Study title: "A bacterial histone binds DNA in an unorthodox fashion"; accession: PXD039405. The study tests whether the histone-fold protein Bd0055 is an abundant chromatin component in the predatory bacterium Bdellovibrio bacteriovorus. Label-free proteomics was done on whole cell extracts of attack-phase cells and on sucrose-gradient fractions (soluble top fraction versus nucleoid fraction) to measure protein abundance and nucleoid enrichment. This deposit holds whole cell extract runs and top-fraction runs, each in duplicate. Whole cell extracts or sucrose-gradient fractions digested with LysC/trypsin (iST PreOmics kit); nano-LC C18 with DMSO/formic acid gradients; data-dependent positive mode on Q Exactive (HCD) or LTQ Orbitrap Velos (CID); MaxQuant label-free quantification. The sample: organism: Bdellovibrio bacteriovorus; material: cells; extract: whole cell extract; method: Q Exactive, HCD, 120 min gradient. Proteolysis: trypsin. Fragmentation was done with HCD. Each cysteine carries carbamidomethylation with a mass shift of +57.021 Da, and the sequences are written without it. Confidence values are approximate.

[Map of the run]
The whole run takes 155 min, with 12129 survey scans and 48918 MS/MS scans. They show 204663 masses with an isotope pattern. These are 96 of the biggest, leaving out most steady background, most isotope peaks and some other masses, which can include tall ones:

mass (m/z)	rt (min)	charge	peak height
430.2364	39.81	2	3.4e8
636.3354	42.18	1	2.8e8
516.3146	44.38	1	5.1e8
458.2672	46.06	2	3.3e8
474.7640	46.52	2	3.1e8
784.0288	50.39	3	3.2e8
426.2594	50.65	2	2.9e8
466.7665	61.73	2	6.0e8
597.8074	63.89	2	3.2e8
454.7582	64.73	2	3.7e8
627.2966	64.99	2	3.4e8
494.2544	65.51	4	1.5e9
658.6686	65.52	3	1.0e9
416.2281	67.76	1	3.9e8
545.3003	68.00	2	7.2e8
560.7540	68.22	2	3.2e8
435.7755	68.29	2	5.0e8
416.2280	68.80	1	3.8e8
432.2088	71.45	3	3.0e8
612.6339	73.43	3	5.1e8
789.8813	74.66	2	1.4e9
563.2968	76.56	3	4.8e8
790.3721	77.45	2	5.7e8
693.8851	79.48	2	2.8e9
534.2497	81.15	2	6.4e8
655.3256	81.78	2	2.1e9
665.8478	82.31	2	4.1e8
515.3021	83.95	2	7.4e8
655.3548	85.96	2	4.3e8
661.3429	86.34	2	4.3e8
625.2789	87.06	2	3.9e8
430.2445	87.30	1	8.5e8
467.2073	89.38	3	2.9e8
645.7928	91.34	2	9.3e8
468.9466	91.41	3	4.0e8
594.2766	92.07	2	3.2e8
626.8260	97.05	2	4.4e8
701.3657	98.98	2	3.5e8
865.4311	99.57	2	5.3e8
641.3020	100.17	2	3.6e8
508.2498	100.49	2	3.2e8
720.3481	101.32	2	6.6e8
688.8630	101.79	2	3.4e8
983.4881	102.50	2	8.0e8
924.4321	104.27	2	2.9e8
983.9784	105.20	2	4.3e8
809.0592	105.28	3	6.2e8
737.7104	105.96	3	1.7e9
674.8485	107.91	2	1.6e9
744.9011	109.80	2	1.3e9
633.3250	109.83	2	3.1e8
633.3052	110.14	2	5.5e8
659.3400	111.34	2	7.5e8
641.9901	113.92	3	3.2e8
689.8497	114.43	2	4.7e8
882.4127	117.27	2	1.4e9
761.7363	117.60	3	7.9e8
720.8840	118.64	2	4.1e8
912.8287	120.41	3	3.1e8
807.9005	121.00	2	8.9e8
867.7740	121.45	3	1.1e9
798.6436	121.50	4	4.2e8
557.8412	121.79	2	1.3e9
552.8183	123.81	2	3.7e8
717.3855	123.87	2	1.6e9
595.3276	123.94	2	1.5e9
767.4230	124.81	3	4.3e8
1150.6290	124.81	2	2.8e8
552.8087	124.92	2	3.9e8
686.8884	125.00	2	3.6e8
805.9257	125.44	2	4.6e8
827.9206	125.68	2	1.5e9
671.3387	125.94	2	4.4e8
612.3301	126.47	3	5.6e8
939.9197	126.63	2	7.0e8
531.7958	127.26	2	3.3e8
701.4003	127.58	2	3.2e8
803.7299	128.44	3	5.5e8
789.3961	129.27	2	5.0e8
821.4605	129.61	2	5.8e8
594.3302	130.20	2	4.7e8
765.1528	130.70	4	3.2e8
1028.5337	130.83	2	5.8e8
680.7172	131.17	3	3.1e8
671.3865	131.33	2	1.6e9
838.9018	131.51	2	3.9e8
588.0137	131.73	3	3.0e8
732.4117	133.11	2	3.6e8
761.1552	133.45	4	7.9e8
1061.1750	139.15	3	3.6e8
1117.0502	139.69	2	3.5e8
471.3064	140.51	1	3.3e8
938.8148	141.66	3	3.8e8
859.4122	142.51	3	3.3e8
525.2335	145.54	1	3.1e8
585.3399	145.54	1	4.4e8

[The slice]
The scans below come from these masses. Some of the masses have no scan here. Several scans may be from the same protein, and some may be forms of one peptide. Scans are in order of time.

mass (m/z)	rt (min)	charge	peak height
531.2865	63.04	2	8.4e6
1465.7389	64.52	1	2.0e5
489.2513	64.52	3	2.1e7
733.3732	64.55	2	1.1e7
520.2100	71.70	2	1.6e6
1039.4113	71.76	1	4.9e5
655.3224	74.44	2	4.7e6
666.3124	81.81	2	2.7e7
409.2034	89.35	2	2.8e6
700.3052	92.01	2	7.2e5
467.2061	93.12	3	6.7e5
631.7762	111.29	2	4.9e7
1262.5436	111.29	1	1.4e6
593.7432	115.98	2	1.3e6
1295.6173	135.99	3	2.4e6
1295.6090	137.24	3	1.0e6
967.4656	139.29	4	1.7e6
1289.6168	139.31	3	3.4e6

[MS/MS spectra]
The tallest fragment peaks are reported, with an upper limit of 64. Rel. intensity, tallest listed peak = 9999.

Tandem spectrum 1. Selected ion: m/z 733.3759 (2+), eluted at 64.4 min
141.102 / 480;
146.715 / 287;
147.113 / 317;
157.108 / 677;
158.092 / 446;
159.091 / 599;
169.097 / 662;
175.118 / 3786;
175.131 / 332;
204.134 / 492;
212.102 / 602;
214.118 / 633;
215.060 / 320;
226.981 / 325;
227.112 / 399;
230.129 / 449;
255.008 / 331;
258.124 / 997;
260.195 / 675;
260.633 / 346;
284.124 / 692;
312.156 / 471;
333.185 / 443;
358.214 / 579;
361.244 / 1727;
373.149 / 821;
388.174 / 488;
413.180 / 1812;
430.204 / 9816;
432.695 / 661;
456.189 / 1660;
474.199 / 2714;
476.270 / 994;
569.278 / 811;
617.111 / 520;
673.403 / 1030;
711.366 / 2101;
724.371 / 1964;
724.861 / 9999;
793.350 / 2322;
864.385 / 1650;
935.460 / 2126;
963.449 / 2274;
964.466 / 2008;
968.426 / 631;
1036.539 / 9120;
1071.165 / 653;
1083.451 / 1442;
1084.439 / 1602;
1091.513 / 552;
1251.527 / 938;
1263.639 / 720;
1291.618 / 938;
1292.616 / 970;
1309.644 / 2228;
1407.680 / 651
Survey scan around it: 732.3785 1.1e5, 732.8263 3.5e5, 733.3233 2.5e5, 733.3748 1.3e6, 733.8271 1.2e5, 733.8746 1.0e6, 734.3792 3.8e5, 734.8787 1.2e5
Ranking:
1. RSADFSEAVQTVR (high)
Protein: Major outer membrane protein (Bd0427, Q6MQN4)
Assigned peaks:
141.102 / 480 "unassigned";
146.715 / 287 "unassigned";
147.113 / 317 "unassigned";
157.108 / 677 "y1-18";
158.092 / 446 "y1-17";
159.091 / 599 "unassigned";
169.097 / 662 "unassigned";
175.118 / 3786 "y1";
175.131 / 332 "unassigned";
204.134 / 492 "unassigned";
212.102 / 602 "unassigned";
214.118 / 633 "unassigned";
215.060 / 320 "unassigned";
226.981 / 325 "unassigned";
227.112 / 399 "b2-17";
230.129 / 449 "unassigned";
255.008 / 331 "unassigned";
258.124 / 997 "unassigned";
260.195 / 675 "unassigned";
260.633 / 346 "unassigned";
284.124 / 692 "unassigned";
312.156 / 471 "unassigned";
333.185 / 443 "unassigned";
358.214 / 579 "y3-17";
361.244 / 1727 "unassigned";
373.149 / 821 "unassigned";
388.174 / 488 "b7-18^2+";
413.180 / 1812 "b4-17";
430.204 / 9816 "b4";
432.695 / 661 "b8^2+";
456.189 / 1660 "unassigned";
474.199 / 2714 "unassigned";
476.270 / 994 "unassigned";
569.278 / 811 "unassigned";
617.111 / 520 "unassigned";
673.403 / 1030 "y6";
711.366 / 2101 "unassigned";
724.371 / 1964 "prec-18^2+";
724.861 / 9999 "prec-17^2+";
793.350 / 2322 "b7";
864.385 / 1650 "b8";
935.460 / 2126 "a9";
963.449 / 2274 "b9";
964.466 / 2008 "unassigned";
968.426 / 631 "unassigned";
1036.539 / 9120 "y9";
1071.165 / 653 "unassigned";
1083.451 / 1442 "unassigned";
1084.439 / 1602 "unassigned";
1091.513 / 552 "b10";
1251.527 / 938 "unassigned";
1263.639 / 720 "a12";
1291.618 / 938 "b12";
1292.616 / 970 "y12-17";
1309.644 / 2228 "y12";
1407.680 / 651 "unassigned"

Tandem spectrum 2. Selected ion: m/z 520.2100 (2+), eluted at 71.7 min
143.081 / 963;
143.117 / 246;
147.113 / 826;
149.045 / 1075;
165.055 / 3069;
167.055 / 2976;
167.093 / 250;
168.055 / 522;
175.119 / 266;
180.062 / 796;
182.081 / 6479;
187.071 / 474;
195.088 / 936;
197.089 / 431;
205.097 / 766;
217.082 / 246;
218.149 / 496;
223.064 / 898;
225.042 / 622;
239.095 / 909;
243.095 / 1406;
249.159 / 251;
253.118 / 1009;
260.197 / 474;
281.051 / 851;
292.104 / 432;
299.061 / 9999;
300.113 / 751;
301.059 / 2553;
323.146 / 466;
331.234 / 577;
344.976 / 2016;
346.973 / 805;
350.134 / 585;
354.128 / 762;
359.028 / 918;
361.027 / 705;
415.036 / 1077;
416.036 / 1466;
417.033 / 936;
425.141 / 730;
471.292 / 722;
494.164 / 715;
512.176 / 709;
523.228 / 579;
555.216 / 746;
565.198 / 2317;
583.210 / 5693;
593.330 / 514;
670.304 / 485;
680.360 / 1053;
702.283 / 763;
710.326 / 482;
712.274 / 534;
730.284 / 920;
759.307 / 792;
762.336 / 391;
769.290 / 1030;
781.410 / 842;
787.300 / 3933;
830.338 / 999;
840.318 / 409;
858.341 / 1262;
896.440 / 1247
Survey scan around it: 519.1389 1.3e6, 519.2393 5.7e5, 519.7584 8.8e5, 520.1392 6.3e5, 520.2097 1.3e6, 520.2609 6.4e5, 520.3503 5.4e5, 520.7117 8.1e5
Ranking:
1. HGDDSAFGAY (high)
Protein: Major outer membrane protein (Bd0427, Q6MQN4)
Assigned peaks:
143.081 / 963 "unassigned";
143.117 / 246 "unassigned";
147.113 / 826 "unassigned";
149.045 / 1075 "unassigned";
165.055 / 3069 "unassigned";
167.055 / 2976 "unassigned";
167.093 / 250 "a2";
168.055 / 522 "unassigned";
175.119 / 266 "unassigned";
180.062 / 796 "unassigned";
182.081 / 6479 "y1";
187.071 / 474 "unassigned";
195.088 / 936 "b2";
197.089 / 431 "unassigned";
205.097 / 766 "unassigned";
217.082 / 246 "unassigned";
218.149 / 496 "unassigned";
223.064 / 898 "unassigned";
225.042 / 622 "unassigned";
239.095 / 909 "unassigned";
243.095 / 1406 "unassigned";
249.159 / 251 "unassigned";
253.118 / 1009 "y2";
260.197 / 474 "unassigned";
281.051 / 851 "unassigned";
292.104 / 432 "b6^2+";
299.061 / 9999 "unassigned";
300.113 / 751 "unassigned";
301.059 / 2553 "unassigned";
323.146 / 466 "unassigned";
331.234 / 577 "unassigned";
344.976 / 2016 "unassigned";
346.973 / 805 "unassigned";
350.134 / 585 "unassigned";
354.128 / 762 "unassigned";
359.028 / 918 "unassigned";
361.027 / 705 "unassigned";
415.036 / 1077 "unassigned";
416.036 / 1466 "unassigned";
417.033 / 936 "unassigned";
425.141 / 730 "b4";
471.292 / 722 "unassigned";
494.164 / 715 "b5-18";
512.176 / 709 "b5";
523.228 / 579 "unassigned";
555.216 / 746 "a6";
565.198 / 2317 "b6-18";
583.210 / 5693 "b6";
593.330 / 514 "unassigned";
670.304 / 485 "unassigned";
680.360 / 1053 "unassigned";
702.283 / 763 "a7";
710.326 / 482 "unassigned";
712.274 / 534 "b7-18";
730.284 / 920 "b7";
759.307 / 792 "a8";
762.336 / 391 "unassigned";
769.290 / 1030 "b8-18";
781.410 / 842 "unassigned";
787.300 / 3933 "b8";
830.338 / 999 "a9";
840.318 / 409 "b9-18";
858.341 / 1262 "b9";
896.440 / 1247 "unassigned"

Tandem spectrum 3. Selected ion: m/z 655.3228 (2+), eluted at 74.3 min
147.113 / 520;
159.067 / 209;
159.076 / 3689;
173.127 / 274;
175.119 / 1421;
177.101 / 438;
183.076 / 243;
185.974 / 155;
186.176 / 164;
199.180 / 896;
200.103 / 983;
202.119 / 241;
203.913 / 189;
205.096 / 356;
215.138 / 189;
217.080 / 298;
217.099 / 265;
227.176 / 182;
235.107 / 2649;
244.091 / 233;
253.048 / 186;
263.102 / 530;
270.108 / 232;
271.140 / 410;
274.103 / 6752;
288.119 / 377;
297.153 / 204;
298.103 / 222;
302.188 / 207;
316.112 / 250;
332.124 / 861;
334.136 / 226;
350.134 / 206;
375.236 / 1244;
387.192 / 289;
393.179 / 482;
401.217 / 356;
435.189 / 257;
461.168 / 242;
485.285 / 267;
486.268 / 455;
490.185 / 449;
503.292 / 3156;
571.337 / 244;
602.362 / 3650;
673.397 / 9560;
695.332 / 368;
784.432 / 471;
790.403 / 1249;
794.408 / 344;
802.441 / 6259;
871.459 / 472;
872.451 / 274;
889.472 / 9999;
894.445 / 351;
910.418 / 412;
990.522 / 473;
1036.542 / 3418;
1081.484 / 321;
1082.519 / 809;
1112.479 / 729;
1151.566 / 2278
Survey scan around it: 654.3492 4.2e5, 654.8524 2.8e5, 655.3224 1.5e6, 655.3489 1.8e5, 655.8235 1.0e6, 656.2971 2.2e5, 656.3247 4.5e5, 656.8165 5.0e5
Relative to scan 1, the neutral mass is about 156.11 Da lighter. The peaks in common include that scan's y1, y6 and y9. Moved by the same mass: scan 1's b4 to 274.103 (b3 here).
Ranking:
1. SADFSEAVQTVR (high)
Protein: Major outer membrane protein (Bd0427, Q6MQN4)
Assigned peaks:
147.113 / 520 "unassigned";
159.067 / 209 "unassigned";
159.076 / 3689 "b2";
173.127 / 274 "unassigned";
175.119 / 1421 "y1";
177.101 / 438 "unassigned";
183.076 / 243 "unassigned";
185.974 / 155 "unassigned";
186.176 / 164 "unassigned";
199.180 / 896 "unassigned";
200.103 / 983 "unassigned";
202.119 / 241 "unassigned";
203.913 / 189 "unassigned";
205.096 / 356 "unassigned";
215.138 / 189 "unassigned";
217.080 / 298 "int SE";
217.099 / 265 "int FS-18";
227.176 / 182 "unassigned";
235.107 / 2649 "int FS";
244.091 / 233 "unassigned";
253.048 / 186 "unassigned";
263.102 / 530 "int DF";
270.108 / 232 "int SEA-18";
271.140 / 410 "unassigned";
274.103 / 6752 "b3";
288.119 / 377 "int SEA";
297.153 / 204 "unassigned";
298.103 / 222 "unassigned";
302.188 / 207 "unassigned";
316.112 / 250 "unassigned";
332.124 / 861 "int DFS-18";
334.136 / 226 "int ADF";
350.134 / 206 "int DFS";
375.236 / 1244 "y3";
387.192 / 289 "unassigned";
393.179 / 482 "unassigned";
401.217 / 356 "unassigned";
435.189 / 257 "int FSEA";
461.168 / 242 "unassigned";
485.285 / 267 "y4-18";
486.268 / 455 "y4-17";
490.185 / 449 "unassigned";
503.292 / 3156 "y4";
571.337 / 244 "unassigned";
602.362 / 3650 "y5";
673.397 / 9560 "y6";
695.332 / 368 "unassigned";
784.432 / 471 "y7-18";
790.403 / 1249 "unassigned";
794.408 / 344 "unassigned";
802.441 / 6259 "y7";
871.459 / 472 "y8-18";
872.451 / 274 "y8-17";
889.472 / 9999 "y8";
894.445 / 351 "unassigned";
910.418 / 412 "unassigned";
990.522 / 473 "unassigned";
1036.542 / 3418 "y9";
1081.484 / 321 "unassigned";
1082.519 / 809 "unassigned";
1112.479 / 729 "unassigned";
1151.566 / 2278 "y10"

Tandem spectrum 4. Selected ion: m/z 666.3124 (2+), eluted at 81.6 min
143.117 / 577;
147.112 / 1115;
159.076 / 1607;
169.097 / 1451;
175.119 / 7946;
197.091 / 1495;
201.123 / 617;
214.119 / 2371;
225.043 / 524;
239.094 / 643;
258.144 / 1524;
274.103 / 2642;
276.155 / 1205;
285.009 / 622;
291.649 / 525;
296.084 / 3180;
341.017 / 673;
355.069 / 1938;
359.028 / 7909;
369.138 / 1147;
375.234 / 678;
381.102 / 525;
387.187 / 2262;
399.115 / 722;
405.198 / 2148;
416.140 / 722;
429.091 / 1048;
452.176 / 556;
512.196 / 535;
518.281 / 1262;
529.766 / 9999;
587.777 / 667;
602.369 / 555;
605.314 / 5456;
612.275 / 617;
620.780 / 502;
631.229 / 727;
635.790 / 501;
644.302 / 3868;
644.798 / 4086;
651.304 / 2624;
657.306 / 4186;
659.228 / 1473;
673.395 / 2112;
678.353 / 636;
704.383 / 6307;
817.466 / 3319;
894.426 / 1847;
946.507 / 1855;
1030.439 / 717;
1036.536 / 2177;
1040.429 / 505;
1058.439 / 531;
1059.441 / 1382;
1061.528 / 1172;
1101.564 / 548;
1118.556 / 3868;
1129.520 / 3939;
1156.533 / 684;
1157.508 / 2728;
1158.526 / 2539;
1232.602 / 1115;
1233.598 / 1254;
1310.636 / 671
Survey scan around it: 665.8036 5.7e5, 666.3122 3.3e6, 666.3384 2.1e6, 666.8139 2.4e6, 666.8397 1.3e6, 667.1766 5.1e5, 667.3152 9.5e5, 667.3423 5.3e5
Compared with scan 3, this peptide measures about 21.98 Da heavier. The peaks in common include scan 3's b2, y1, y3, y5, y6 and y9. Moved by the same mass: that scan's b3 to 296.084.
Ranking:
1. SADFSEAVQTVR with a sodium ion in place of a proton (+21.982 Da); the site is not settled (fairly high)
Protein: Major outer membrane protein (Bd0427, Q6MQN4)
Assigned peaks:
143.117 / 577 "unassigned";
147.112 / 1115 "unassigned";
159.076 / 1607 "b2";
169.097 / 1451 "unassigned";
175.119 / 7946 "y1";
197.091 / 1495 "unassigned";
201.123 / 617 "unassigned";
214.119 / 2371 "unassigned";
225.043 / 524 "unassigned";
239.094 / 643 "unassigned";
258.144 / 1524 "unassigned";
274.103 / 2642 "unassigned";
276.155 / 1205 "unassigned";
285.009 / 622 "unassigned";
291.649 / 525 "unassigned";
296.084 / 3180 "b3";
341.017 / 673 "unassigned";
355.069 / 1938 "unassigned";
359.028 / 7909 "unassigned";
369.138 / 1147 "unassigned";
375.234 / 678 "y3";
381.102 / 525 "unassigned";
387.187 / 2262 "int SEAV";
399.115 / 722 "unassigned";
405.198 / 2148 "unassigned";
416.140 / 722 "unassigned";
429.091 / 1048 "unassigned";
452.176 / 556 "unassigned";
512.196 / 535 "unassigned";
518.281 / 1262 "unassigned";
529.766 / 9999 "unassigned";
587.777 / 667 "unassigned";
602.369 / 555 "y5";
605.314 / 5456 "unassigned";
612.275 / 617 "unassigned";
620.780 / 502 "unassigned";
631.229 / 727 "a6";
635.790 / 501 "unassigned";
644.302 / 3868 "unassigned";
644.798 / 4086 "unassigned";
651.304 / 2624 "unassigned";
657.306 / 4186 "prec-18^2+";
659.228 / 1473 "b6";
673.395 / 2112 "y6";
678.353 / 636 "unassigned";
704.383 / 6307 "unassigned";
817.466 / 3319 "unassigned";
894.426 / 1847 "unassigned";
946.507 / 1855 "unassigned";
1030.439 / 717 "a10";
1036.536 / 2177 "y9";
1040.429 / 505 "b10-18";
1058.439 / 531 "b10";
1059.441 / 1382 "unassigned";
1061.528 / 1172 "unassigned";
1101.564 / 548 "unassigned";
1118.556 / 3868 "unassigned";
1129.520 / 3939 "unassigned";
1156.533 / 684 "y10-17";
1157.508 / 2728 "b11";
1158.526 / 2539 "unassigned";
1232.602 / 1115 "unassigned";
1233.598 / 1254 "unassigned";
1310.636 / 671 "unassigned"

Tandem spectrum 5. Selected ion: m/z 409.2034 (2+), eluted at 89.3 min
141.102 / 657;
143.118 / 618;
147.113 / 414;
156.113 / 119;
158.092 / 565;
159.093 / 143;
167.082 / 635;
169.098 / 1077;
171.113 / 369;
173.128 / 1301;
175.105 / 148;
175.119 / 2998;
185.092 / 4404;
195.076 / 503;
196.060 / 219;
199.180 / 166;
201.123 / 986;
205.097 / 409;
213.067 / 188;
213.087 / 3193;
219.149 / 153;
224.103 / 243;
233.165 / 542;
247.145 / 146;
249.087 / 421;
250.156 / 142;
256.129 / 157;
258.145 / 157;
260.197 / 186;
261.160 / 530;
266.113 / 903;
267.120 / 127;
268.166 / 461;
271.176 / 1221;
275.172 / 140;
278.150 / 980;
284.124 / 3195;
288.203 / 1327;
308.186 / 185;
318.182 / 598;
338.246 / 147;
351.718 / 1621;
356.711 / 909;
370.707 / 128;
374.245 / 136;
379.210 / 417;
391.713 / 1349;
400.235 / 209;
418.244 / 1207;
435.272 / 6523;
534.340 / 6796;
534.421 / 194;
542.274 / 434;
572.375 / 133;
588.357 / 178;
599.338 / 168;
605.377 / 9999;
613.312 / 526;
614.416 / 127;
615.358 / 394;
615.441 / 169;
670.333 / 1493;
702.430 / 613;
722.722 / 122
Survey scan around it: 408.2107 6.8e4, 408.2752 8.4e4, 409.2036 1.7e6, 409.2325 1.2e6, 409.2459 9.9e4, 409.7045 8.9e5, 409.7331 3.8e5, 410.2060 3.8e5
Ranking:
1. FGAYFGR (medium)
Protein: Major outer membrane protein (Bd0427, Q6MQN4), if the peptide is right
Assigned peaks:
141.102 / 657 "unassigned";
143.118 / 618 "unassigned";
147.113 / 414 "unassigned";
156.113 / 119 "unassigned";
158.092 / 565 "y1-17";
159.093 / 143 "unassigned";
167.082 / 635 "unassigned";
169.098 / 1077 "unassigned";
171.113 / 369 "unassigned";
173.128 / 1301 "unassigned";
175.105 / 148 "unassigned";
175.119 / 2998 "y1";
185.092 / 4404 "unassigned";
195.076 / 503 "unassigned";
196.060 / 219 "unassigned";
199.180 / 166 "unassigned";
201.123 / 986 "unassigned";
205.097 / 409 "b2";
213.067 / 188 "unassigned";
213.087 / 3193 "unassigned";
219.149 / 153 "unassigned";
224.103 / 243 "unassigned";
233.165 / 542 "unassigned";
247.145 / 146 "unassigned";
249.087 / 421 "unassigned";
250.156 / 142 "unassigned";
256.129 / 157 "unassigned";
258.145 / 157 "unassigned";
260.197 / 186 "unassigned";
261.160 / 530 "unassigned";
266.113 / 903 "unassigned";
267.120 / 127 "unassigned";
268.166 / 461 "unassigned";
271.176 / 1221 "unassigned";
275.172 / 140 "unassigned";
278.150 / 980 "unassigned";
284.124 / 3195 "unassigned";
288.203 / 1327 "unassigned";
308.186 / 185 "unassigned";
318.182 / 598 "unassigned";
338.246 / 147 "unassigned";
351.718 / 1621 "unassigned";
356.711 / 909 "unassigned";
370.707 / 128 "unassigned";
374.245 / 136 "unassigned";
379.210 / 417 "y3";
391.713 / 1349 "unassigned";
400.235 / 209 "unassigned";
418.244 / 1207 "unassigned";
435.272 / 6523 "unassigned";
534.340 / 6796 "unassigned";
534.421 / 194 "unassigned";
542.274 / 434 "y4";
572.375 / 133 "unassigned";
588.357 / 178 "unassigned";
599.338 / 168 "unassigned";
605.377 / 9999 "unassigned";
613.312 / 526 "y5";
614.416 / 127 "unassigned";
615.358 / 394 "unassigned";
615.441 / 169 "unassigned";
670.333 / 1493 "y6";
702.430 / 613 "unassigned";
722.722 / 122 "unassigned"

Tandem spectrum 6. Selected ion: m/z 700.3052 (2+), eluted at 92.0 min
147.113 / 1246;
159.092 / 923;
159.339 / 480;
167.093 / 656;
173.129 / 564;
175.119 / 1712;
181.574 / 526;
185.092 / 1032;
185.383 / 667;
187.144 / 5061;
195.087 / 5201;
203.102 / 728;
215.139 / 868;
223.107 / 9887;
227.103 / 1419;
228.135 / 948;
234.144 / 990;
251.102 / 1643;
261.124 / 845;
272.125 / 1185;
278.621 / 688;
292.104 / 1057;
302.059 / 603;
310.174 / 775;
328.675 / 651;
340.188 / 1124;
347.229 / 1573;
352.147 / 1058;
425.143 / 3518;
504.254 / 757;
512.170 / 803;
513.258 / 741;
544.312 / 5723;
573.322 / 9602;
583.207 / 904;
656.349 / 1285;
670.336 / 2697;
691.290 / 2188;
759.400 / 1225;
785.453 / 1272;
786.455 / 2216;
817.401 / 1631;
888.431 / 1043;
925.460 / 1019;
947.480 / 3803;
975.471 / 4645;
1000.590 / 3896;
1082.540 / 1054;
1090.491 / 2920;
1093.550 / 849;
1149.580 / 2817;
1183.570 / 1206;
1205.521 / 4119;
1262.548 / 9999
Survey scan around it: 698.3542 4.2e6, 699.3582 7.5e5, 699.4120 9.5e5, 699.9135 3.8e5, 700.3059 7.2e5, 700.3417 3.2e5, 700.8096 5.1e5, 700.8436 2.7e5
Against scan 2, this peptide measures about 360.19 Da heavier. The peaks in common include that scan's b2, b4, b5, b6 and b6^2+.
Ranking:
1. HGDDSAFGAYFGR (high)
Protein: Major outer membrane protein (Bd0427, Q6MQN4)
Assigned peaks:
147.113 / 1246 "unassigned";
159.092 / 923 "unassigned";
159.339 / 480 "unassigned";
167.093 / 656 "a2";
173.129 / 564 "unassigned";
175.119 / 1712 "y1";
181.574 / 526 "unassigned";
185.092 / 1032 "unassigned";
185.383 / 667 "unassigned";
187.144 / 5061 "unassigned";
195.087 / 5201 "b2";
203.102 / 728 "unassigned";
215.139 / 868 "unassigned";
223.107 / 9887 "unassigned";
227.103 / 1419 "unassigned";
228.135 / 948 "unassigned";
234.144 / 990 "unassigned";
251.102 / 1643 "unassigned";
261.124 / 845 "unassigned";
272.125 / 1185 "unassigned";
278.621 / 688 "unassigned";
292.104 / 1057 "b6^2+";
302.059 / 603 "unassigned";
310.174 / 775 "unassigned";
328.675 / 651 "unassigned";
340.188 / 1124 "unassigned";
347.229 / 1573 "unassigned";
352.147 / 1058 "unassigned";
425.143 / 3518 "b4";
504.254 / 757 "unassigned";
512.170 / 803 "b5";
513.258 / 741 "unassigned";
544.312 / 5723 "unassigned";
573.322 / 9602 "unassigned";
583.207 / 904 "b6";
656.349 / 1285 "unassigned";
670.336 / 2697 "y6";
691.290 / 2188 "prec-18^2+";
759.400 / 1225 "unassigned";
785.453 / 1272 "unassigned";
786.455 / 2216 "unassigned";
817.401 / 1631 "y7";
888.431 / 1043 "y8";
925.460 / 1019 "unassigned";
947.480 / 3803 "unassigned";
975.471 / 4645 "y9";
1000.590 / 3896 "unassigned";
1082.540 / 1054 "unassigned";
1090.491 / 2920 "y10";
1093.550 / 849 "unassigned";
1149.580 / 2817 "unassigned";
1183.570 / 1206 "unassigned";
1205.521 / 4119 "y11";
1262.548 / 9999 "y12"

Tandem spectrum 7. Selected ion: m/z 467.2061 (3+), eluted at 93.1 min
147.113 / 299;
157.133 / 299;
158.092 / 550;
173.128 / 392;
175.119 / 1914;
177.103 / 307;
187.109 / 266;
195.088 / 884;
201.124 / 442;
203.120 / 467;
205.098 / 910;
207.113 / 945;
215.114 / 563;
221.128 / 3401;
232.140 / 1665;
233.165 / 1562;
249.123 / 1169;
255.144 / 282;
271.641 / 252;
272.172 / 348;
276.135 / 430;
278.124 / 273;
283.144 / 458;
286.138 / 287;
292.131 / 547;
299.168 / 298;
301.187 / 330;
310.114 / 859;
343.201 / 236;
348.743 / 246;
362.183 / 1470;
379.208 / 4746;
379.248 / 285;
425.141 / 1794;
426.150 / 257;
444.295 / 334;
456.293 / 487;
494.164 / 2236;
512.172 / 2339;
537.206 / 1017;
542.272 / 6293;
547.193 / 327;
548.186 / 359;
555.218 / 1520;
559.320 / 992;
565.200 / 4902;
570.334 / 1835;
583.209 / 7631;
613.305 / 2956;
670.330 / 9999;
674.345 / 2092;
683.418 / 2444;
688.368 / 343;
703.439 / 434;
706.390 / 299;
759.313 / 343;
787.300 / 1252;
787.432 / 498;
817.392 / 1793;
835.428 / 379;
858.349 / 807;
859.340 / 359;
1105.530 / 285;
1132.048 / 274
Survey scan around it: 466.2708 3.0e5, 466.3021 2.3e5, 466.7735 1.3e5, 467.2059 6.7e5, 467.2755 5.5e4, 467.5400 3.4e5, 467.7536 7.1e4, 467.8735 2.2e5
The same neutral mass as scan 6, in a different charge state. Shared peaks include scan 6's b2, b4, b5, b6, y1, y6 and y7.
Ranking:
1. HGDDSAFGAYFGR (high)
Protein: Major outer membrane protein (Bd0427, Q6MQN4)
Assigned peaks:
147.113 / 299 "unassigned";
157.133 / 299 "unassigned";
158.092 / 550 "y1-17";
173.128 / 392 "unassigned";
175.119 / 1914 "y1";
177.103 / 307 "int FG-28";
187.109 / 266 "unassigned";
195.088 / 884 "b2";
201.124 / 442 "unassigned";
203.120 / 467 "unassigned";
205.098 / 910 "int FG";
207.113 / 945 "unassigned";
215.114 / 563 "y2-17";
221.128 / 3401 "unassigned";
232.140 / 1665 "y2";
233.165 / 1562 "unassigned";
249.123 / 1169 "unassigned";
255.144 / 282 "unassigned";
271.641 / 252 "y4^2+";
272.172 / 348 "unassigned";
276.135 / 430 "int AFG";
278.124 / 273 "unassigned";
283.144 / 458 "unassigned";
286.138 / 287 "unassigned";
292.131 / 547 "int GAY";
299.168 / 298 "unassigned";
301.187 / 330 "unassigned";
310.114 / 859 "b3";
343.201 / 236 "unassigned";
348.743 / 246 "unassigned";
362.183 / 1470 "y3-17";
379.208 / 4746 "y3";
379.248 / 285 "unassigned";
425.141 / 1794 "b4";
426.150 / 257 "unassigned";
444.295 / 334 "unassigned";
456.293 / 487 "unassigned";
494.164 / 2236 "b5-18";
512.172 / 2339 "b5";
537.206 / 1017 "unassigned";
542.272 / 6293 "y4";
547.193 / 327 "unassigned";
548.186 / 359 "unassigned";
555.218 / 1520 "a6";
559.320 / 992 "unassigned";
565.200 / 4902 "b6-18";
570.334 / 1835 "unassigned";
583.209 / 7631 "b6";
613.305 / 2956 "y5";
670.330 / 9999 "y6";
674.345 / 2092 "unassigned";
683.418 / 2444 "unassigned";
688.368 / 343 "unassigned";
703.439 / 434 "unassigned";
706.390 / 299 "unassigned";
759.313 / 343 "unassigned";
787.300 / 1252 "b8";
787.432 / 498 "unassigned";
817.392 / 1793 "y7";
835.428 / 379 "unassigned";
858.349 / 807 "unassigned";
859.340 / 359 "unassigned";
1105.530 / 285 "unassigned";
1132.048 / 274 "unassigned"

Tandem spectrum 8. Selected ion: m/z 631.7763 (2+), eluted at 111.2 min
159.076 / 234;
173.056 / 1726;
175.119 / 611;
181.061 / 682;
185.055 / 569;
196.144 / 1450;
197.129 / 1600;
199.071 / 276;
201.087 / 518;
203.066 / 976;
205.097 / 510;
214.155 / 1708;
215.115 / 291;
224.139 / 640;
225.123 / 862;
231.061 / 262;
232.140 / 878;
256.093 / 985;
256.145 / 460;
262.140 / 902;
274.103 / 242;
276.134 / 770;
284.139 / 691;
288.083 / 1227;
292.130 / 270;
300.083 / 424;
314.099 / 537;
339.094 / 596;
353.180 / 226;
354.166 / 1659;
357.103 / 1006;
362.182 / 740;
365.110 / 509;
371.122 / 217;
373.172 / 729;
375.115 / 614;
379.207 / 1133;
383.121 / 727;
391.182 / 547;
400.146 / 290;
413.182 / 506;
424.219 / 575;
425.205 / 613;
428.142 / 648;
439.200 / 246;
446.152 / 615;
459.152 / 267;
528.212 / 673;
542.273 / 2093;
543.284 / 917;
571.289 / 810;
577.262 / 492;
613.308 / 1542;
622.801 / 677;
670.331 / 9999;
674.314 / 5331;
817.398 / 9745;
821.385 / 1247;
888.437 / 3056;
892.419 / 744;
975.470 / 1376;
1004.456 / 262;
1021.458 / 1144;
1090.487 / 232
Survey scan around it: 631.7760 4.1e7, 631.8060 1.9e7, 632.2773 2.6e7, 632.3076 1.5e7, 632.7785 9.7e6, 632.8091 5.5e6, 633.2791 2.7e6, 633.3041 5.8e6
Against scan 6, the neutral mass is about 137.06 Da lighter. Recurring here: that scan's y1, y6, y7, y8, y9 and y10. Shifted by that mass: scan 6's b4 to 288.083 (b3 here), b5 to 375.115 (b4 here), b6 to 446.152 (b5 here).
Ranking:
1. GDDSAFGAYFGR (high)
Protein: Major outer membrane protein (Bd0427, Q6MQN4)
Assigned peaks:
159.076 / 234 "int SA";
173.056 / 1726 "b2";
175.119 / 611 "y1";
181.061 / 682 "unassigned";
185.055 / 569 "int DS-18";
196.144 / 1450 "unassigned";
197.129 / 1600 "unassigned";
199.071 / 276 "unassigned";
201.087 / 518 "unassigned";
203.066 / 976 "int DS";
205.097 / 510 "int FG";
214.155 / 1708 "unassigned";
215.115 / 291 "y2-17";
224.139 / 640 "unassigned";
225.123 / 862 "unassigned";
231.061 / 262 "int DD";
232.140 / 878 "y2";
256.093 / 985 "int DSA-18";
256.145 / 460 "unassigned";
262.140 / 902 "unassigned";
274.103 / 242 "int DSA";
276.134 / 770 "int AFG";
284.139 / 691 "unassigned";
288.083 / 1227 "b3";
292.130 / 270 "int GAY";
300.083 / 424 "unassigned";
314.099 / 537 "unassigned";
339.094 / 596 "unassigned";
353.180 / 226 "unassigned";
354.166 / 1659 "unassigned";
357.103 / 1006 "b4-18";
362.182 / 740 "y3-17";
365.110 / 509 "unassigned";
371.122 / 217 "unassigned";
373.172 / 729 "unassigned";
375.115 / 614 "b4";
379.207 / 1133 "y3";
383.121 / 727 "unassigned";
391.182 / 547 "unassigned";
400.146 / 290 "unassigned";
413.182 / 506 "unassigned";
424.219 / 575 "unassigned";
425.205 / 613 "unassigned";
428.142 / 648 "b5-18";
439.200 / 246 "int FGAY";
446.152 / 615 "b5";
459.152 / 267 "unassigned";
528.212 / 673 "unassigned";
542.273 / 2093 "y4";
543.284 / 917 "unassigned";
571.289 / 810 "unassigned";
577.262 / 492 "unassigned";
613.308 / 1542 "y5";
622.801 / 677 "unassigned";
670.331 / 9999 "y6";
674.314 / 5331 "unassigned";
817.398 / 9745 "y7";
821.385 / 1247 "unassigned";
888.437 / 3056 "y8";
892.419 / 744 "unassigned";
975.470 / 1376 "y9";
1004.456 / 262 "unassigned";
1021.458 / 1144 "unassigned";
1090.487 / 232 "y10"

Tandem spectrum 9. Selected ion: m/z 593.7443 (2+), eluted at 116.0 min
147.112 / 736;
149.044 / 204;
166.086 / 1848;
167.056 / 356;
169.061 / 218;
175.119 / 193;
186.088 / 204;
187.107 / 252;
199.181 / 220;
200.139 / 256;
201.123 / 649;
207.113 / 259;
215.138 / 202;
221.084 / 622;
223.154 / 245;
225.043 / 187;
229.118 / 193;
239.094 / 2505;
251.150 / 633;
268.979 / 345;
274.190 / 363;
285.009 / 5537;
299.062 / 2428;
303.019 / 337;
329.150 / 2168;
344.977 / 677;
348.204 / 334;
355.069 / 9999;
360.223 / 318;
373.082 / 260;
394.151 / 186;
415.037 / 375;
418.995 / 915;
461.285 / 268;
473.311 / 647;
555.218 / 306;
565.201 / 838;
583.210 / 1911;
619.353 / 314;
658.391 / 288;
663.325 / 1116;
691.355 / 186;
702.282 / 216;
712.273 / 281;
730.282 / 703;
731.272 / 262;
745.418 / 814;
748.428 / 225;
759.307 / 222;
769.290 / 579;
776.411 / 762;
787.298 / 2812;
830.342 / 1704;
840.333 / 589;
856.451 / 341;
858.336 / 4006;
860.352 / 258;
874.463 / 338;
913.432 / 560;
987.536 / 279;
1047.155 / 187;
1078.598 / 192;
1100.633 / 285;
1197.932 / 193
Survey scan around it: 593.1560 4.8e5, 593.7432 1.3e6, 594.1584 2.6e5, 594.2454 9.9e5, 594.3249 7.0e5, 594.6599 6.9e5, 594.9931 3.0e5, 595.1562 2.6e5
Against scan 2, this peptide measures about 147.07 Da heavier. Recurring here: scan 2's b6, b7, b8 and b9. Shifted by that mass: that scan's y1 to 329.150 (y2 here).
Ranking:
1. HGDDSAFGAYF (high)
Protein: Major outer membrane protein (Bd0427, Q6MQN4)
Assigned peaks:
147.112 / 736 "unassigned";
149.044 / 204 "unassigned";
166.086 / 1848 "y1";
167.056 / 356 "unassigned";
169.061 / 218 "unassigned";
175.119 / 193 "unassigned";
186.088 / 204 "unassigned";
187.107 / 252 "unassigned";
199.181 / 220 "unassigned";
200.139 / 256 "unassigned";
201.123 / 649 "unassigned";
207.113 / 259 "unassigned";
215.138 / 202 "unassigned";
221.084 / 622 "unassigned";
223.154 / 245 "unassigned";
225.043 / 187 "unassigned";
229.118 / 193 "unassigned";
239.094 / 2505 "unassigned";
251.150 / 633 "unassigned";
268.979 / 345 "unassigned";
274.190 / 363 "unassigned";
285.009 / 5537 "unassigned";
299.062 / 2428 "unassigned";
303.019 / 337 "unassigned";
329.150 / 2168 "y2";
344.977 / 677 "unassigned";
348.204 / 334 "unassigned";
355.069 / 9999 "unassigned";
360.223 / 318 "unassigned";
373.082 / 260 "unassigned";
394.151 / 186 "b8^2+";
415.037 / 375 "unassigned";
418.995 / 915 "unassigned";
461.285 / 268 "unassigned";
473.311 / 647 "unassigned";
555.218 / 306 "a6";
565.201 / 838 "b6-18";
583.210 / 1911 "b6";
619.353 / 314 "unassigned";
658.391 / 288 "unassigned";
663.325 / 1116 "unassigned";
691.355 / 186 "unassigned";
702.282 / 216 "a7";
712.273 / 281 "b7-18";
730.282 / 703 "b7";
731.272 / 262 "unassigned";
745.418 / 814 "unassigned";
748.428 / 225 "unassigned";
759.307 / 222 "a8";
769.290 / 579 "b8-18";
776.411 / 762 "unassigned";
787.298 / 2812 "b8";
830.342 / 1704 "a9";
840.333 / 589 "b9-18";
856.451 / 341 "unassigned";
858.336 / 4006 "b9";
860.352 / 258 "unassigned";
874.463 / 338 "unassigned";
913.432 / 560 "unassigned";
987.536 / 279 "unassigned";
1047.155 / 187 "unassigned";
1078.598 / 192 "unassigned";
1100.633 / 285 "unassigned";
1197.932 / 193 "unassigned"

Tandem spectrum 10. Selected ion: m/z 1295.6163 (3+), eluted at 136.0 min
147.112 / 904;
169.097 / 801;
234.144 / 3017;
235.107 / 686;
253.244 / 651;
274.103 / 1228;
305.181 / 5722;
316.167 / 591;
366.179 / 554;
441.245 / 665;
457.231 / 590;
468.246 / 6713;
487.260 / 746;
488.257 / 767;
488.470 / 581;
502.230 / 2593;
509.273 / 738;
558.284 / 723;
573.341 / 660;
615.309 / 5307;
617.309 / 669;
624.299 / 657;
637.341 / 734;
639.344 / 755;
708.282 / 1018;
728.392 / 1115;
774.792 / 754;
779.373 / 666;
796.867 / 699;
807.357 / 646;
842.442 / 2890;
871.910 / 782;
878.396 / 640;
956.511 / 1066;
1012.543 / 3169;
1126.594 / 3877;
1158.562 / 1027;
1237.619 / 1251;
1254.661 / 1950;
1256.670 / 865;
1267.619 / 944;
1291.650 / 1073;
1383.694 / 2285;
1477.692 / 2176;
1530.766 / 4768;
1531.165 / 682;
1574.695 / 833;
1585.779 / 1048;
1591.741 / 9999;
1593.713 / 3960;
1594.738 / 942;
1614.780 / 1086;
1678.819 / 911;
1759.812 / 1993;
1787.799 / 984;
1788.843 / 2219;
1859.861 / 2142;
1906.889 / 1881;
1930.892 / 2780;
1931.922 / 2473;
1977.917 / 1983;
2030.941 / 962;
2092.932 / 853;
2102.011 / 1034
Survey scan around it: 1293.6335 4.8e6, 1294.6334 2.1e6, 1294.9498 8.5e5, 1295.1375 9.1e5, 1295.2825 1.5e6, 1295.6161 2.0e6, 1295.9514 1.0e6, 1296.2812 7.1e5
Ranking:
1. SADFSEAVQTVRDANPAFADLM[Oxidation]FEQNGLNLFYASK via the M+2 peak (high)
Protein: Major outer membrane protein (Bd0427, Q6MQN4)
Assigned peaks:
147.112 / 904 "y1";
169.097 / 801 "int PA";
234.144 / 3017 "y2";
235.107 / 686 "int FS";
253.244 / 651 "unassigned";
274.103 / 1228 "b3";
305.181 / 5722 "y3";
316.167 / 591 "int PAF";
366.179 / 554 "unassigned";
441.245 / 665 "unassigned";
457.231 / 590 "unassigned";
468.246 / 6713 "y4";
487.260 / 746 "unassigned";
488.257 / 767 "unassigned";
488.470 / 581 "unassigned";
502.230 / 2593 "int PAFAD";
509.273 / 738 "unassigned";
558.284 / 723 "unassigned";
573.341 / 660 "unassigned";
615.309 / 5307 "y5";
617.309 / 669 "unassigned";
624.299 / 657 "unassigned";
637.341 / 734 "unassigned";
639.344 / 755 "unassigned";
708.282 / 1018 "b7";
728.392 / 1115 "y6";
774.792 / 754 "unassigned";
779.373 / 666 "unassigned";
796.867 / 699 "unassigned";
807.357 / 646 "b8";
842.442 / 2890 "y7";
871.910 / 782 "b17-17^2+";
878.396 / 640 "unassigned";
956.511 / 1066 "unassigned";
1012.543 / 3169 "y9";
1126.594 / 3877 "y10";
1158.562 / 1027 "unassigned";
1237.619 / 1251 "y11-17";
1254.661 / 1950 "y11";
1256.670 / 865 "unassigned";
1267.619 / 944 "unassigned";
1291.650 / 1073 "b12";
1383.694 / 2285 "y12";
1477.692 / 2176 "b14";
1530.766 / 4768 "y13";
1531.165 / 682 "unassigned";
1574.695 / 833 "b15-17";
1585.779 / 1048 "unassigned";
1591.741 / 9999 "b15";
1593.713 / 3960 "unassigned";
1594.738 / 942 "unassigned";
1614.780 / 1086 "y29-18^2+";
1678.819 / 911 "unassigned";
1759.812 / 1993 "b17";
1787.799 / 984 "unassigned";
1788.843 / 2219 "unassigned";
1859.861 / 2142 "b34-18^2+";
1906.889 / 1881 "b18";
1930.892 / 2780 "unassigned";
1931.922 / 2473 "unassigned";
1977.917 / 1983 "b19";
2030.941 / 962 "unassigned";
2092.932 / 853 "b20";
2102.011 / 1034 "unassigned"

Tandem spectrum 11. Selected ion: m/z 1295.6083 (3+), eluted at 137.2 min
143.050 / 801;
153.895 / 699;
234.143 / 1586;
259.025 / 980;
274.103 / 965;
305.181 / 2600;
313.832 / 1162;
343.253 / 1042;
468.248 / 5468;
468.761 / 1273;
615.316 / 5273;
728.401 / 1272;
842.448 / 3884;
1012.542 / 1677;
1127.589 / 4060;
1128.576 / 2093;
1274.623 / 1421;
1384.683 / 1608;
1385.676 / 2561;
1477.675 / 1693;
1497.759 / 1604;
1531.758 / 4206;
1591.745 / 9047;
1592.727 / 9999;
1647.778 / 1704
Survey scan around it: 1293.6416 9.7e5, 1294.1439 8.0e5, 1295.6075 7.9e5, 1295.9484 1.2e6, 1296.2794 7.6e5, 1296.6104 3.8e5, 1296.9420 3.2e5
Ranking:
1. SADFSEAVQTVRDANPAFADLM[Oxidation]FEQN[Deamidated]GLNLFYASK via the M+1 peak (fairly high)
Protein: Major outer membrane protein (Bd0427, Q6MQN4)
Assigned peaks:
143.050 / 801 "unassigned";
153.895 / 699 "unassigned";
234.143 / 1586 "y2";
259.025 / 980 "unassigned";
274.103 / 965 "b3";
305.181 / 2600 "y3";
313.832 / 1162 "unassigned";
343.253 / 1042 "unassigned";
468.248 / 5468 "y4";
468.761 / 1273 "unassigned";
615.316 / 5273 "y5";
728.401 / 1272 "y6";
842.448 / 3884 "y7";
1012.542 / 1677 "y9";
1127.589 / 4060 "y10";
1128.576 / 2093 "unassigned";
1274.623 / 1421 "b12-17";
1384.683 / 1608 "y12";
1385.676 / 2561 "y12 isotope";
1477.675 / 1693 "b14";
1497.759 / 1604 "unassigned";
1531.758 / 4206 "y13";
1591.745 / 9047 "b15";
1592.727 / 9999 "unassigned";
1647.778 / 1704 "unassigned"

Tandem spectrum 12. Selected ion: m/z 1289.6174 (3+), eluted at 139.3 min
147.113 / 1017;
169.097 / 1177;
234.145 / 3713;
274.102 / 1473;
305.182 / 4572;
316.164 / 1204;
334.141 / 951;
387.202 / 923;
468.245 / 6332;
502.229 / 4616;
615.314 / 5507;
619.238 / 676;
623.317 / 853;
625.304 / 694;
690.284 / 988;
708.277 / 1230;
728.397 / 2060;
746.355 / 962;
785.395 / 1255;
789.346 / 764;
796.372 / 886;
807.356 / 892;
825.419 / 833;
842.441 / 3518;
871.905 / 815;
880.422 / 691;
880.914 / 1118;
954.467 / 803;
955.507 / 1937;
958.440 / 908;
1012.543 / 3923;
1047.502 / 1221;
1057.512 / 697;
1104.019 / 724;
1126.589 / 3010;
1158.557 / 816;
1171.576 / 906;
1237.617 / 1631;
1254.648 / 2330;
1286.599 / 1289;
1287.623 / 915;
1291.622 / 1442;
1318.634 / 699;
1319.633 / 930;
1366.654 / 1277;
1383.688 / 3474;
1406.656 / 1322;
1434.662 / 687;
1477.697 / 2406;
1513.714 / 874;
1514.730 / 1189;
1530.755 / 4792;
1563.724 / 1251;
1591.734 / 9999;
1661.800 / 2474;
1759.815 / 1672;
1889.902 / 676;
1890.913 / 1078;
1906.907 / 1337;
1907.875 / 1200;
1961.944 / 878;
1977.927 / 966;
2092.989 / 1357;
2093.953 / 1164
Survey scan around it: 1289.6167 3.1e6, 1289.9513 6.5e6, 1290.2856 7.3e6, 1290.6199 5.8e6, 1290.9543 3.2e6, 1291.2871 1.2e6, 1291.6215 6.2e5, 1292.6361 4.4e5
Ranking:
1. SADFSEAVQTVRDANPAFADLMFEQNGLNLFYASK (high)
Protein: Major outer membrane protein (Bd0427, Q6MQN4)
Assigned peaks:
147.113 / 1017 "y1";
169.097 / 1177 "int PA";
234.145 / 3713 "y2";
274.102 / 1473 "b3";
305.182 / 4572 "y3";
316.164 / 1204 "int PAF";
334.141 / 951 "int ADF";
387.202 / 923 "int PAFA";
468.245 / 6332 "y4";
502.229 / 4616 "int PAFAD";
615.314 / 5507 "y5";
619.238 / 676 "b6-18";
623.317 / 853 "unassigned";
625.304 / 694 "unassigned";
690.284 / 988 "unassigned";
708.277 / 1230 "b7";
728.397 / 2060 "y6";
746.355 / 962 "unassigned";
785.395 / 1255 "unassigned";
789.346 / 764 "b8-18";
796.372 / 886 "b15^2+";
807.356 / 892 "b8";
825.419 / 833 "y7-17";
842.441 / 3518 "y7";
871.905 / 815 "b17-17^2+";
880.422 / 691 "b17^2+";
880.914 / 1118 "unassigned";
954.467 / 803 "unassigned";
955.507 / 1937 "unassigned";
958.440 / 908 "unassigned";
1012.543 / 3923 "y9";
1047.502 / 1221 "unassigned";
1057.512 / 697 "unassigned";
1104.019 / 724 "unassigned";
1126.589 / 3010 "y10";
1158.557 / 816 "unassigned";
1171.576 / 906 "unassigned";
1237.617 / 1631 "y11-17";
1254.648 / 2330 "y11";
1286.599 / 1289 "unassigned";
1287.623 / 915 "unassigned";
1291.622 / 1442 "b12";
1318.634 / 699 "unassigned";
1319.633 / 930 "unassigned";
1366.654 / 1277 "y24^2+";
1383.688 / 3474 "y12";
1406.656 / 1322 "b13";
1434.662 / 687 "unassigned";
1477.697 / 2406 "b14";
1513.714 / 874 "unassigned";
1514.730 / 1189 "unassigned";
1530.755 / 4792 "y13";
1563.724 / 1251 "unassigned";
1591.734 / 9999 "b15";
1661.800 / 2474 "y14";
1759.815 / 1672 "b17";
1889.902 / 676 "y16";
1890.913 / 1078 "y16 isotope";
1906.907 / 1337 "b18";
1907.875 / 1200 "unassigned";
1961.944 / 878 "unassigned";
1977.927 / 966 "b19";
2092.989 / 1357 "unassigned";
2093.953 / 1164 "unassigned"

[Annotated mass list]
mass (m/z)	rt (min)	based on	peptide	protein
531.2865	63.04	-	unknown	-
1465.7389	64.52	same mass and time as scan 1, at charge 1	RSADFSEAVQTVR	Major outer membrane protein (Q6MQN4)
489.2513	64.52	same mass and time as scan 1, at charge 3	RSADFSEAVQTVR	Major outer membrane protein (Q6MQN4)
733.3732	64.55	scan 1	RSADFSEAVQTVR	Major outer membrane protein (Q6MQN4)
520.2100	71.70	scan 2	HGDDSAFGAY	Major outer membrane protein (Q6MQN4)
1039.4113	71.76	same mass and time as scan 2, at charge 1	HGDDSAFGAY	Major outer membrane protein (Q6MQN4)
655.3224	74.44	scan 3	SADFSEAVQTVR	Major outer membrane protein (Q6MQN4)
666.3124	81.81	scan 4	SADFSEAVQTVR with a sodium ion in place of a proton (+21.982 Da) (unlocalised)	Major outer membrane protein (Q6MQN4)
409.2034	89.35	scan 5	FGAYFGR (uncertain)	Major outer membrane protein (Q6MQN4), if the peptide is right
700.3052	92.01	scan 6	HGDDSAFGAYFGR	Major outer membrane protein (Q6MQN4)
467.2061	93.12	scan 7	HGDDSAFGAYFGR	Major outer membrane protein (Q6MQN4)
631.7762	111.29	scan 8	GDDSAFGAYFGR	Major outer membrane protein (Q6MQN4)
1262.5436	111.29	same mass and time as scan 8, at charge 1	GDDSAFGAYFGR	Major outer membrane protein (Q6MQN4)
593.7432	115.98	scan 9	HGDDSAFGAYF	Major outer membrane protein (Q6MQN4)
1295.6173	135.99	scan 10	SADFSEAVQTVRDANPAFADLM[Oxidation]FEQNGLNLFYASK via the M+2 peak	Major outer membrane protein (Q6MQN4)
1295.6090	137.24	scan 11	SADFSEAVQTVRDANPAFADLM[Oxidation]FEQN[Deamidated]GLNLFYASK via the M+1 peak	Major outer membrane protein (Q6MQN4)
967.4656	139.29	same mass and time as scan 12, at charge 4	SADFSEAVQTVRDANPAFADLMFEQNGLNLFYASK	Major outer membrane protein (Q6MQN4)
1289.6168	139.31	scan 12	SADFSEAVQTVRDANPAFADLMFEQNGLNLFYASK	Major outer membrane protein (Q6MQN4)

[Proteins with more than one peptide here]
- Scans 1, 2, 3, 4, 6, 7, 8, 9, 10, 11 and 12: 7 peptides of Major outer membrane protein (Bd0427, Q6MQN4). These scans cover residues 76-124 of its 353 residues. Scan 5 may belong here too.